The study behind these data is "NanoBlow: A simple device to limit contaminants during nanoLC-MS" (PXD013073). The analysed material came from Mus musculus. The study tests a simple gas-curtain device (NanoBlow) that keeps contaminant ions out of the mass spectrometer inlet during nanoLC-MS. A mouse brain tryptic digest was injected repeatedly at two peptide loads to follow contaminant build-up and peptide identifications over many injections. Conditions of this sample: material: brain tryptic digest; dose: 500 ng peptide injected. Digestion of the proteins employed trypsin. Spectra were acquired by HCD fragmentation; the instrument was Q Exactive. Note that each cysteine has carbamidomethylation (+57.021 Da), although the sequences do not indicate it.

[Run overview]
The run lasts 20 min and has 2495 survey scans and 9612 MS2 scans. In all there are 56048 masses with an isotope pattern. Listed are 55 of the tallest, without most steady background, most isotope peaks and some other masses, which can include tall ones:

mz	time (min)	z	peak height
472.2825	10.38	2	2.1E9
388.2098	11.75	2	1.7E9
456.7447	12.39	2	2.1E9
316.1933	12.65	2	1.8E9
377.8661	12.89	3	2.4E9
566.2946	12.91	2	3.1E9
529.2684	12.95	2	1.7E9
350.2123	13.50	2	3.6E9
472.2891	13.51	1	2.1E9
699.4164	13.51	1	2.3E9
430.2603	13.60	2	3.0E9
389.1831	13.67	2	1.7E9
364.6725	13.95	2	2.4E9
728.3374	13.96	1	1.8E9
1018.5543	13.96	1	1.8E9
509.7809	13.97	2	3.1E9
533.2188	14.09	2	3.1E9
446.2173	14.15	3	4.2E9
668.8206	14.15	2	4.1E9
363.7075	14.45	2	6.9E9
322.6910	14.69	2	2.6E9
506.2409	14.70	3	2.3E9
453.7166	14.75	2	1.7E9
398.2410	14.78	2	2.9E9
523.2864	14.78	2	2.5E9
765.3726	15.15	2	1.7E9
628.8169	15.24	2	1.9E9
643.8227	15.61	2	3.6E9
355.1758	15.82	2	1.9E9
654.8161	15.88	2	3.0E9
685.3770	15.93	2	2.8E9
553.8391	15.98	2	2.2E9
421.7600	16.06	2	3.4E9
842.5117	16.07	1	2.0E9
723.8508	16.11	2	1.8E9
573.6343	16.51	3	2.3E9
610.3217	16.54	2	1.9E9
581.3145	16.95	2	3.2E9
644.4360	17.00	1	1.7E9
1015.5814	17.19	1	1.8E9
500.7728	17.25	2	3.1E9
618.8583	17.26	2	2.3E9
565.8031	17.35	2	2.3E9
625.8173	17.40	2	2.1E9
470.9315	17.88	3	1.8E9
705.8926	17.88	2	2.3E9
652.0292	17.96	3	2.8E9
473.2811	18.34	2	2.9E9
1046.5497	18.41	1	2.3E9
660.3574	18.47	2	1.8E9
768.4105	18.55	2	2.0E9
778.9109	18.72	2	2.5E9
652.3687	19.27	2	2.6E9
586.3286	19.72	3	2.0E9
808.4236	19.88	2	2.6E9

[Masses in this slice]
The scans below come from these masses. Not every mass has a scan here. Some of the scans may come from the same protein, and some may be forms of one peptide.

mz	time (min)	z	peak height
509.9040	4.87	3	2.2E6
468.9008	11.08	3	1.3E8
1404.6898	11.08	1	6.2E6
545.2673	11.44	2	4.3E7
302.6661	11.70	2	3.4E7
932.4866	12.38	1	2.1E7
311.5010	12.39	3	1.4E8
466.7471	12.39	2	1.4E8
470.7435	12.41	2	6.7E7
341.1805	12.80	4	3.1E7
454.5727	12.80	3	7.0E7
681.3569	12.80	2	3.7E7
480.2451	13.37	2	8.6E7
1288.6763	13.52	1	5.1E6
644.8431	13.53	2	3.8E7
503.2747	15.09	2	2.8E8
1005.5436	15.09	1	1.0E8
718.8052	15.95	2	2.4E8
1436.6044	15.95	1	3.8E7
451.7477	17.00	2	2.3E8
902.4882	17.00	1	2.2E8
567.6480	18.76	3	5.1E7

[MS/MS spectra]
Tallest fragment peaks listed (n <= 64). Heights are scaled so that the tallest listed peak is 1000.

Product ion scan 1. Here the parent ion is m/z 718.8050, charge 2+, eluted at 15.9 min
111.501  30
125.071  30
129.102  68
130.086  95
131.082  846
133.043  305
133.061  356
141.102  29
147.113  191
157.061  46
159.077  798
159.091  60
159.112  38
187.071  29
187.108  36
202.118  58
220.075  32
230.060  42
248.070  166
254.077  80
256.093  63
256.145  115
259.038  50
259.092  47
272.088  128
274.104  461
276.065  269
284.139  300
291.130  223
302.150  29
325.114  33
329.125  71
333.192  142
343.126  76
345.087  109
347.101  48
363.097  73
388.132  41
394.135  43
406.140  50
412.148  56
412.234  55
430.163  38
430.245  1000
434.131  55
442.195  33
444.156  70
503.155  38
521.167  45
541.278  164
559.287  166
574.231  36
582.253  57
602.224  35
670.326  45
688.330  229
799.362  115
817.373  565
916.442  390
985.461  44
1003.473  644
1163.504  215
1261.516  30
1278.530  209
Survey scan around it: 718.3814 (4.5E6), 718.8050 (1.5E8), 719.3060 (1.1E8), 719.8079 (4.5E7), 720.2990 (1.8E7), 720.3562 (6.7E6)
Ranked matches:
#1 SADCSVEEEPWK, 99%
Protein: Excitatory amino acid transporter 2 (Slc1a2, P43006)
Matched peaks: y1 at 147.113; y2 at 333.192; y3 at 430.245; y4 at 559.287; y5 at 688.330; y6 at 817.373; y7 at 916.442; y8 at 1003.473; y9 at 1163.504; y9^2 at 582.253; y10 at 1278.530; b2 at 159.077; b3 at 274.104; b4 at 434.131; b5 at 521.167; y1-H2O at 129.102; y1-NH3 at 130.086; y3-H2O at 412.234; y4-H2O at 541.278; y5-H2O at 670.326; y6-H2O at 799.362; y8-H2O at 985.461; y10-NH3 at 1261.516; b3-H2O at 256.093; b5-H2O at 503.155; b6-H2O at 602.224; a2 at 131.082; a4 at 406.140; int SV-CO at 159.112; int AD at 187.071; int SV at 187.108; int CS-CO at 220.075; int CS-H2O at 230.060; int CS at 248.070; int PW-CO at 256.145; int EE at 259.092; int DC at 276.065; int PW at 284.139; int DCS-H2O at 345.087; int ADC at 347.101; int DCS at 363.097; int EEE at 388.132; immonium C(cam) at 133.043; immonium W at 159.091

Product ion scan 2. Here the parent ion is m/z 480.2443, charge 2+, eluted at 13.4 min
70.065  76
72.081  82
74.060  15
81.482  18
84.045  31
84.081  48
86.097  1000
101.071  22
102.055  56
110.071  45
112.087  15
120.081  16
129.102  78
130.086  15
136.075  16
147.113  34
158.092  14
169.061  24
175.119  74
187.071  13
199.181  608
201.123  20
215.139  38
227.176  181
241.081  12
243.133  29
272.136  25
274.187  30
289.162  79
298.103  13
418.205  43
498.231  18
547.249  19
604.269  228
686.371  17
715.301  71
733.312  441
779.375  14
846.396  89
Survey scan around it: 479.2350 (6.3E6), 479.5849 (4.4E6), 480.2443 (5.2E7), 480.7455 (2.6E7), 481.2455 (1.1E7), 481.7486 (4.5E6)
Ranked matches:
#1 LLEGEENR, 99%
Protein: Glial fibrillary acidic protein (Gfap, P03995) (or a close relative)
Matched peaks: y1 at 175.119; y2 at 289.162; y3 at 418.205; y4 at 547.249; y5 at 604.269; y6 at 733.312; y7 at 846.396; b2 at 227.176; y1-NH3 at 158.092; y2-NH3 at 272.136; y6-H2O at 715.301; a2 at 199.181; int EG-H2O at 169.061; int EG at 187.071; int LE-CO at 215.139; int LE at 243.133; immonium E-H2O at 84.045; immonium L/I at 86.097; immonium E at 102.055; immonium R-NH3 at 112.087

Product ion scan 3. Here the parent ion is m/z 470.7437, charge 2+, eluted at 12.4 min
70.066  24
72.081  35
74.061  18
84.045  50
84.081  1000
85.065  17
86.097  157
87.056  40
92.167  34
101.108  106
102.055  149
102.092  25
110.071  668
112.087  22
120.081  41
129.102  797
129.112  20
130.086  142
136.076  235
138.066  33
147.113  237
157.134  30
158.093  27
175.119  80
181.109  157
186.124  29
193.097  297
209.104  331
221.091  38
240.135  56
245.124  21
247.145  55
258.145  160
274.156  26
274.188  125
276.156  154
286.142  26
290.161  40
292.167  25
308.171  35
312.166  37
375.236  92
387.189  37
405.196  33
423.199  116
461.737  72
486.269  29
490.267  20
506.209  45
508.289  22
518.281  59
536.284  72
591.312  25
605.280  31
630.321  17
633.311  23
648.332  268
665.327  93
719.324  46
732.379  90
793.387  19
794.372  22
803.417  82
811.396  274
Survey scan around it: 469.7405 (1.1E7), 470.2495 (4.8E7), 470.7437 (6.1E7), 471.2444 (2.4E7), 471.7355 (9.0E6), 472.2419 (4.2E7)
Ranked matches:
#1 HAVDIEEK, 99%
Protein: Septin-4 (Septin4, P28661)
Matched peaks: y1 at 147.113; y2 at 276.156; y3 at 405.196; y4 at 518.281; y5 at 633.311; y6 at 732.379; y7 at 803.417; b2 at 209.104; b3 at 308.171; b4 at 423.199; b5 at 536.284; b6 at 665.327; b7 at 794.372; y1-H2O at 129.102; y1-NH3 at 130.086; y2-H2O at 258.145; y3-H2O at 387.189; b3-H2O at 290.161; a2 at 181.109; a5 at 508.289; precursor-H2O^2 at 461.737; int AVD at 286.142; immonium V at 72.081; immonium E-H2O at 84.045; immonium K-NH3 at 84.081; immonium L/I at 86.097; immonium K at 101.108; immonium E at 102.055; immonium H at 110.071

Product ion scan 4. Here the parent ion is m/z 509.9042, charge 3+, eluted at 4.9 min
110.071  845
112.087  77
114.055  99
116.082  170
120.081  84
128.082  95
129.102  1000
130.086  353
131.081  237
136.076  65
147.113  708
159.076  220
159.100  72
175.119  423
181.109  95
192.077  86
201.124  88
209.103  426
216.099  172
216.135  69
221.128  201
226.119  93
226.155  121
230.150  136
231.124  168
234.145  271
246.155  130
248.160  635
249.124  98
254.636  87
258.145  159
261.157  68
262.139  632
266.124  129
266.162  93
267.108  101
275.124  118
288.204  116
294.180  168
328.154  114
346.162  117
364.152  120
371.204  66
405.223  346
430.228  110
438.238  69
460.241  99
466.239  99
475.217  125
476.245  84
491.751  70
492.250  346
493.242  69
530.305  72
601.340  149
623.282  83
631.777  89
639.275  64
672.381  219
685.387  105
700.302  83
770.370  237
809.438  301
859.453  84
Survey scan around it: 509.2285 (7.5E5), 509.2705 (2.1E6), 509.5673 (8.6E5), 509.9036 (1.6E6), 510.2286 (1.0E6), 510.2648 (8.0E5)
Ranked matches: no peptide assigned

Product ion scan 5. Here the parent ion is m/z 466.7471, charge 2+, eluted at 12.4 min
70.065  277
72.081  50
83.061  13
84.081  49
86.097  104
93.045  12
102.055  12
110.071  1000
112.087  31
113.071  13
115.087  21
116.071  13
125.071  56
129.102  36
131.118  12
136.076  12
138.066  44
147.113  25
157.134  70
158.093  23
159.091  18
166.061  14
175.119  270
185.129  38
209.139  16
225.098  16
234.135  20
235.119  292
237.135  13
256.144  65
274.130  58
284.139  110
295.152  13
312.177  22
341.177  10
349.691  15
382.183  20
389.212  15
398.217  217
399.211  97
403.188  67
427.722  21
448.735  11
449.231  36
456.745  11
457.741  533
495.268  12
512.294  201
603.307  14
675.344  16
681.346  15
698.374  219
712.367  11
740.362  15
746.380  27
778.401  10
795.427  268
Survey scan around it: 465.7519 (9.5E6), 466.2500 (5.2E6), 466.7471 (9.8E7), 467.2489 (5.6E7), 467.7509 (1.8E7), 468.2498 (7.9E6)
Ranked matches:
#1 HPWISHR, 99%
Protein: Calcium/calmodulin-dependent protein kinase type II subunit alpha (Camk2a, P11798)
Matched peaks: y1 at 175.119; y2 at 312.177; y3 at 399.211; y4 at 512.294; y5 at 698.374; y5^2 at 349.691; y6 at 795.427; y6^2 at 398.217; b2 at 235.119; y1-NH3 at 158.093; y2-NH3 at 295.152; y3-NH3 at 382.183; y4-NH3 at 495.268; y5-NH3 at 681.346; y5-NH3^2 at 341.177; y6-NH3 at 778.401; y6-H2O^2 at 389.212; b3-H2O at 403.188; b5-H2O at 603.307; b6-H2O at 740.362; precursor-H2O^2 at 457.741; int SH at 225.098; int PW-CO at 256.144; int PW at 284.139; immonium P at 70.065; immonium L/I at 86.097; immonium H at 110.071; immonium R-NH3 at 112.087; immonium W at 159.091

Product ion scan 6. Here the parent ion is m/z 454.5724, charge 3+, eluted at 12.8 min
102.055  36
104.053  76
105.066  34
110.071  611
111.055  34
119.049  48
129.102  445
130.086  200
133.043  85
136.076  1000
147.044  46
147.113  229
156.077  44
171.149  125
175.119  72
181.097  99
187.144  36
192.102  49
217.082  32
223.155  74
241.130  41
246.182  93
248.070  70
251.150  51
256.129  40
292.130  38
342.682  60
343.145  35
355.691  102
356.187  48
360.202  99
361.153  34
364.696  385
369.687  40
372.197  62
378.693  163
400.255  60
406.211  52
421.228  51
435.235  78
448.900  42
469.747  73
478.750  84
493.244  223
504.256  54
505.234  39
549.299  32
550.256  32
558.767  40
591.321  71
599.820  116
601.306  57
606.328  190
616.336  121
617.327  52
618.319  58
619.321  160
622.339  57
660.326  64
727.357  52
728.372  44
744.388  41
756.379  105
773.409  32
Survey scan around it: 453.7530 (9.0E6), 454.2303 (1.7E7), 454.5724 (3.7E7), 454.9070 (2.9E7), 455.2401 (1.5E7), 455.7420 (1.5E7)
Ranked matches:
#1 YTRPTHLSCVK, 99%
Protein: Microtubule-associated protein 2 (Map2, P20357)
Matched peaks: y1 at 147.113; y2 at 246.182; y3 at 406.211; y4 at 493.244; y5 at 606.328; y6^2 at 372.197; y9^2 at 549.299; y10^2 at 599.820; b5 at 619.321; b6 at 756.379; b6^2 at 378.693; b7^2 at 435.235; b8^2 at 478.750; b9^2 at 558.767; y1-H2O at 129.102; y1-NH3 at 130.086; b5-H2O at 601.306; b6-H2O^2 at 369.687; b8-H2O^2 at 469.747; b9-NH3^2 at 550.256; a5 at 591.321; precursor-NH3^3 at 448.900; int HL-CO at 223.155; int SC at 248.070; int HL at 251.150; int LSC-H2O at 343.145; int LSC at 361.153; immonium H at 110.071; immonium C(cam) at 133.043; immonium Y at 136.076

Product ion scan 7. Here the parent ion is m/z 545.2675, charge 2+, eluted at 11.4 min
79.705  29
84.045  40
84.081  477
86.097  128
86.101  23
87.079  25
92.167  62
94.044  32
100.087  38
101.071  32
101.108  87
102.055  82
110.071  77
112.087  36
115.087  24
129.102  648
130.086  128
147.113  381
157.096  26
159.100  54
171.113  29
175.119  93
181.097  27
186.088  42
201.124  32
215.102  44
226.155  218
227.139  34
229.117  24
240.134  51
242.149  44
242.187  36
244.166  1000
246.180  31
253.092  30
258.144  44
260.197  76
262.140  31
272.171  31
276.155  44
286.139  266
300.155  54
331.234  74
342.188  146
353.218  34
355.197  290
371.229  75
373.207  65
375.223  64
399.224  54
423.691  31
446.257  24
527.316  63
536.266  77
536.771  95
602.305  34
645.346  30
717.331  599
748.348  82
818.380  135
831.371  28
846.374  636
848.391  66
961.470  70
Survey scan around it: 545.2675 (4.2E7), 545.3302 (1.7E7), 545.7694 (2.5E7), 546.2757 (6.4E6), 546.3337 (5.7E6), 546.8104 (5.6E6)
Ranked matches:
#1 ANRPYDEPK, 90%
Protein: Calretinin (Calb2, Q08331)
Matched peaks: y1 at 147.113; y2 at 244.166; y3 at 373.207; y6 at 748.348; b2 at 186.088; b3 at 342.188; b5 at 602.305; b6 at 717.331; b7 at 846.374; b7^2 at 423.691; y1-H2O at 129.102; y1-NH3 at 130.086; y2-H2O at 226.155; y2-NH3 at 227.139; y3-H2O at 355.197; a7 at 818.380; precursor-H2O^2 at 536.266; immonium E-H2O at 84.045; immonium K-NH3 at 84.081; immonium K at 101.108; immonium E at 102.055; immonium R-NH3 at 112.087; precursor-H2O^2+i at 536.771

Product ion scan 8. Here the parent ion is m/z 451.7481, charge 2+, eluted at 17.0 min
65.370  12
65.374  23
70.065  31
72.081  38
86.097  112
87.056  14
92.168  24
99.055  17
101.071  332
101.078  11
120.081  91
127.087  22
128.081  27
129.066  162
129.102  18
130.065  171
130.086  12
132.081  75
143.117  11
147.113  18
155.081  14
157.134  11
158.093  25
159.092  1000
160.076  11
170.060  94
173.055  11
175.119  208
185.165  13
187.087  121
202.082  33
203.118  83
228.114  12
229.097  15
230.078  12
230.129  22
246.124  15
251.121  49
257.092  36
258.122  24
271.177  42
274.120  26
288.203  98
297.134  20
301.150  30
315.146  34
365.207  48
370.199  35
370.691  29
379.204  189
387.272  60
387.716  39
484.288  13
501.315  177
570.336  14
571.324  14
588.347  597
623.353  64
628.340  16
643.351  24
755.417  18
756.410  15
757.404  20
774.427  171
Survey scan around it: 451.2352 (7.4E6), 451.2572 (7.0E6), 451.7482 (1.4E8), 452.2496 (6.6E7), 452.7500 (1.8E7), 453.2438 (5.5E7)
Ranked matches:
#1 GAWSNVLR, 99%
Protein: ADP/ATP translocase 2 (Slc25a5, P51881) (or a close relative)
Matched peaks: y1 at 175.119; y2 at 288.203; y3 at 387.272; y4 at 501.315; y5 at 588.347; y6 at 774.427; y6^2 at 387.716; b2 at 129.066; b3 at 315.146; y1-NH3 at 158.093; y2-NH3 at 271.177; y4-NH3 at 484.288; y5-H2O at 570.336; y5-NH3 at 571.324; y6-H2O at 756.410; y6-NH3 at 757.404; y6-NH3^2 at 379.204; b3-H2O at 297.134; a2 at 101.071; int SN at 202.082; int AW-CO at 230.129; int WS-CO at 246.124; int AW at 258.122; int WS at 274.120; int SNV at 301.150; immonium V at 72.081; immonium L/I at 86.097; immonium N at 87.056; immonium W at 159.092

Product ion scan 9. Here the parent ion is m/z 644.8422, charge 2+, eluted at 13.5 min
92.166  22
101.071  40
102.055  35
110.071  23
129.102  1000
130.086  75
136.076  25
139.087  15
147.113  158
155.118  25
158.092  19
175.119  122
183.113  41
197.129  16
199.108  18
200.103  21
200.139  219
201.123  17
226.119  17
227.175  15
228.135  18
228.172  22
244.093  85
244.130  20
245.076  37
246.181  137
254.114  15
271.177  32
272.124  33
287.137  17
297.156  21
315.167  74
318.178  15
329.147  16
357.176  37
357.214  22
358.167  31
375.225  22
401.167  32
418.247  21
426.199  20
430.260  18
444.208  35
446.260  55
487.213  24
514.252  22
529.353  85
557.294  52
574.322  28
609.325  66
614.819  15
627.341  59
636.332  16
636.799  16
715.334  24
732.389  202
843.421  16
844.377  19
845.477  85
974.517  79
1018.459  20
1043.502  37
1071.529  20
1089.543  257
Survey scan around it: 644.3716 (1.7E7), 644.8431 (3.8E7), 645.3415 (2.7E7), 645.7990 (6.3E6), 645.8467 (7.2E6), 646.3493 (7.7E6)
Ranked matches:
#1 AKDELSAQAEVK, 99%
Protein: Spectrin beta chain (Sptbn2, Q68FG2)
Matched peaks: y1 at 147.113; y2 at 246.181; y3 at 375.225; y4 at 446.260; y5 at 574.322; y7 at 732.389; y8 at 845.477; y9 at 974.517; y10 at 1089.543; y11^2 at 609.325; b2 at 200.139; b3 at 315.167; b4 at 444.208; b5 at 557.294; b8 at 843.421; b10 at 1043.502; y1-H2O at 129.102; y1-NH3 at 130.086; y2-H2O at 228.172; y3-H2O at 357.214; y6-H2O at 627.341; y10-H2O at 1071.529; b2-NH3 at 183.113; b3-H2O at 297.156; b4-H2O at 426.199; precursor-NH3^2 at 636.332; int AQ at 200.103; int LS at 201.123; int KD at 244.130; int DE at 245.076; int SAQ at 287.137; int QAE at 329.147; immonium Q at 101.071; immonium E at 102.055

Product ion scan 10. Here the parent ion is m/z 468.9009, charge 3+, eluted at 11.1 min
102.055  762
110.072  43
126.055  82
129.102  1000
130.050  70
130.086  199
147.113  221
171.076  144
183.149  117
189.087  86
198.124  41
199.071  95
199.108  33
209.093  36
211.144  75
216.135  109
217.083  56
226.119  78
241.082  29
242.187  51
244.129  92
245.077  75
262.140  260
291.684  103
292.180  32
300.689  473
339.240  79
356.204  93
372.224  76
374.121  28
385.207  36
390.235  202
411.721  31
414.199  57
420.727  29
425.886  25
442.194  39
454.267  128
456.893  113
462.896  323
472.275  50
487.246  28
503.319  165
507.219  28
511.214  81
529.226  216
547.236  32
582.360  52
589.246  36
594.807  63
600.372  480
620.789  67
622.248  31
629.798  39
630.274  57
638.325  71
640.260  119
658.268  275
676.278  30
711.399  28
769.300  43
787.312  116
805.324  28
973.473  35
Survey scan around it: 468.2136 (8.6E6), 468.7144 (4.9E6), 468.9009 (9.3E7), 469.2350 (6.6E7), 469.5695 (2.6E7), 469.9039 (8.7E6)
Ranked matches:
#1 ESSKDEEPLKDK, 99%
Protein: Microtubule-associated protein 2 (Map2, P20357)
Matched peaks: y1 at 147.113; y2 at 262.140; y3 at 390.235; y4 at 503.319; y5 at 600.372; y5^2 at 300.689; y8^2 at 487.246; y10^2 at 594.807; y11^2 at 638.325; y11^3 at 425.886; b2 at 217.083; b5 at 547.236; b6 at 676.278; b7 at 805.324; b11^2 at 629.798; y1-H2O at 129.102; y1-NH3 at 130.086; y2-H2O at 244.129; y3-H2O at 372.224; y5-H2O at 582.360; y5-H2O^2 at 291.684; y5-NH3^2 at 292.180; y6-H2O at 711.399; y6-H2O^2 at 356.204; y7-H2O^2 at 420.727; b2-H2O at 199.071; b4-H2O at 414.199; b5-H2O at 529.226; b6-H2O at 658.268; b7-H2O at 787.312; b11-H2O^2 at 620.789; a1 at 102.055; a2 at 189.087; precursor-H2O^3 at 462.896; int PL-CO at 183.149; int SK-H2O at 198.124; int PL at 211.144; int SK at 216.135; int LK at 242.187; int DE at 245.077; int PLK at 339.240; int DEE at 374.121; int PLKD at 454.267

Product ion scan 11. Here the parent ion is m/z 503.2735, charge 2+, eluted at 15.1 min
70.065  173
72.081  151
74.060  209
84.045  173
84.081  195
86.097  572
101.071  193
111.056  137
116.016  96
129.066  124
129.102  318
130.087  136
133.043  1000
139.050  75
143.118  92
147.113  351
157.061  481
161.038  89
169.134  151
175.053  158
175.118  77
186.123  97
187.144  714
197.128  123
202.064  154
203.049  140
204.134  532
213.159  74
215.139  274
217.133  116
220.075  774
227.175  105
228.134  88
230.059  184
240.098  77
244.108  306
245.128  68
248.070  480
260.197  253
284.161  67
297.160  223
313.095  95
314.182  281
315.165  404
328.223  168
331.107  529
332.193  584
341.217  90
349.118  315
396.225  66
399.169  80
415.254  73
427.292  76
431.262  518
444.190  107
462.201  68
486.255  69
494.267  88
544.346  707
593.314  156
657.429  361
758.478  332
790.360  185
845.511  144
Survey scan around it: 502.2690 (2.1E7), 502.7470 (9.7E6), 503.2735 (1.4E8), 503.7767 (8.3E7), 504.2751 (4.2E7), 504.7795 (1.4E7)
Ranked matches:
#1 CSTILVQGK, 99%
Protein: Sodium/potassium-transporting ATPase subunit alpha-2 (Atp1a2, Q6PIE5)
Matched peaks: y1 at 147.113; y2 at 204.134; y3 at 332.193; y4 at 431.262; y5 at 544.346; y6 at 657.429; y7 at 758.478; y8 at 845.511; b2 at 248.070; b3 at 349.118; b4 at 462.201; y1-H2O at 129.102; y1-NH3 at 130.087; y2-H2O at 186.123; y3-H2O at 314.182; y3-NH3 at 315.165; b2-H2O at 230.059; b3-H2O at 331.107; b4-H2O at 444.190; a1 at 133.043; a2 at 220.075; precursor-H2O^2 at 494.267; int TI-CO at 187.144; int TI-H2O at 197.128; int LV at 213.159; int TI at 215.139; int IL at 227.175; int VQ at 228.134; int TIL at 328.223; int LVQ at 341.217; int STIL at 415.254; int TILV at 427.292; immonium V at 72.081; immonium T at 74.060; immonium Q-NH3 at 84.045; immonium K-NH3 at 84.081; immonium L/I at 86.097; immonium Q at 101.071

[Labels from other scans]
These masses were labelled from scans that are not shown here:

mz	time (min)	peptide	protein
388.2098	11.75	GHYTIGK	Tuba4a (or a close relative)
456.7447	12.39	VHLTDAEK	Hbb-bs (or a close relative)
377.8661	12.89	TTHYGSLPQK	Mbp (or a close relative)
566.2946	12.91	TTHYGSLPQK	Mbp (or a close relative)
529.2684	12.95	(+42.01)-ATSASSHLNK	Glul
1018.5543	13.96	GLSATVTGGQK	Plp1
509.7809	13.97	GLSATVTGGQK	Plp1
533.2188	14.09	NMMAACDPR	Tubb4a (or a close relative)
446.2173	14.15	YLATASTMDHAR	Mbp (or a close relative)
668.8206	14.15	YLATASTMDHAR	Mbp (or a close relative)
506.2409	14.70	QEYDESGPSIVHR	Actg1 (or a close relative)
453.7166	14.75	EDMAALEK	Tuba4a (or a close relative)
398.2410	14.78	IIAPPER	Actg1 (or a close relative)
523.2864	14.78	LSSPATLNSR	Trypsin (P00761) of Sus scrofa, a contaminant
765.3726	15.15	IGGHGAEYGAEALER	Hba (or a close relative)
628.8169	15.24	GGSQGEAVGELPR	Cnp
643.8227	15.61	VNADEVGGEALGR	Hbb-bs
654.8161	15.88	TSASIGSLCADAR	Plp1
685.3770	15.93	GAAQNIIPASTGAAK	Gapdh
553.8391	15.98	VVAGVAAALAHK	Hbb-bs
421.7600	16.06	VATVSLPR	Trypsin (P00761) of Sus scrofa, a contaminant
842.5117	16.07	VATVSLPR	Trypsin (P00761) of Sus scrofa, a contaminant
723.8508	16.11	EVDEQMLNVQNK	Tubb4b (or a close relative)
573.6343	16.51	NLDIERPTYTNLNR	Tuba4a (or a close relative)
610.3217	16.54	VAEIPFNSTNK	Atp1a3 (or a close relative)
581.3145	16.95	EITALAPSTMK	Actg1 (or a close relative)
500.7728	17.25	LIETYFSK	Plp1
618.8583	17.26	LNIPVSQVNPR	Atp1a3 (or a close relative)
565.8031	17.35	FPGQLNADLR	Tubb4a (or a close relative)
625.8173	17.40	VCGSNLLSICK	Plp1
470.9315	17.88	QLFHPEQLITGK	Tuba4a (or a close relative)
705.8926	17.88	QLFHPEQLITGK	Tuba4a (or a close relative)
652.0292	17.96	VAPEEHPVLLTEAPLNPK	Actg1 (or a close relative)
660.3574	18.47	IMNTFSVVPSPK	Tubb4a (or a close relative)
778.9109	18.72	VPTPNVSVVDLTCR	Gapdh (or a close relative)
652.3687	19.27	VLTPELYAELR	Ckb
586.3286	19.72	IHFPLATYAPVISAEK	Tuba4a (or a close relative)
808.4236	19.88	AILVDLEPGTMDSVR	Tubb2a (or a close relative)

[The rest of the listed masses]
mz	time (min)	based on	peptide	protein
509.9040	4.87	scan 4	unknown	-
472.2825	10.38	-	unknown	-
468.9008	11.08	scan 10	ESSKDEEPLKDK	Map2
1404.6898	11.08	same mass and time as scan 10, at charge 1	ESSKDEEPLKDK	Map2
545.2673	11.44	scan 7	ANRPYDEPK	Calb2
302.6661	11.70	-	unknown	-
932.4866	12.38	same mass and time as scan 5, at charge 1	HPWISHR	Camk2a
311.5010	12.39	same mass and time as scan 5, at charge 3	HPWISHR	Camk2a
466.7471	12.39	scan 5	HPWISHR	Camk2a
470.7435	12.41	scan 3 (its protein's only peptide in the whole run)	HAVDIEEK	Septin4 (rests on one peptide)
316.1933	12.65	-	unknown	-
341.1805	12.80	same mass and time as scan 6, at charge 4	YTRPTHLSCVK	Map2
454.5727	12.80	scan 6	YTRPTHLSCVK	Map2
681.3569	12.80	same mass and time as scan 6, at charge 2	YTRPTHLSCVK	Map2
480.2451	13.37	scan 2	LLEGEENR	Gfap (or a close relative)
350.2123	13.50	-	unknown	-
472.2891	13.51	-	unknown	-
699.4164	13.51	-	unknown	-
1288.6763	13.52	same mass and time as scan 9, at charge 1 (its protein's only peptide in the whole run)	AKDELSAQAEVK	Sptbn2 (rests on one peptide)
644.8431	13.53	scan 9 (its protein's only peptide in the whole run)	AKDELSAQAEVK	Sptbn2 (rests on one peptide)
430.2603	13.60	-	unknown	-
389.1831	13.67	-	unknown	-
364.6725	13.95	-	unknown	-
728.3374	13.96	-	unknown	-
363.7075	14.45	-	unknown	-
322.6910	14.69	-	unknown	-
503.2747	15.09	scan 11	CSTILVQGK	Atp1a2
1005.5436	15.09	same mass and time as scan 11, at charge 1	CSTILVQGK	Atp1a2
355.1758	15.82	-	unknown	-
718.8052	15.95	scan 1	SADCSVEEEPWK	Slc1a2
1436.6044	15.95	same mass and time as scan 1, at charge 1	SADCSVEEEPWK	Slc1a2
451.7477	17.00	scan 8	GAWSNVLR	Slc25a5 (or a close relative)
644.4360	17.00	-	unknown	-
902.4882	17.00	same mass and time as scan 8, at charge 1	GAWSNVLR	Slc25a5 (or a close relative)
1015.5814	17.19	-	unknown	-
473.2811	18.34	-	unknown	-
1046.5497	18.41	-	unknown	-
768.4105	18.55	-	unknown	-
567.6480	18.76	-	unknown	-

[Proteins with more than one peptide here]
- Scans 6 and 10: 2 peptides of Microtubule-associated protein 2 (Map2, P20357). These scans cover residues 363-374 and 1498-1508 of its 1828 residues.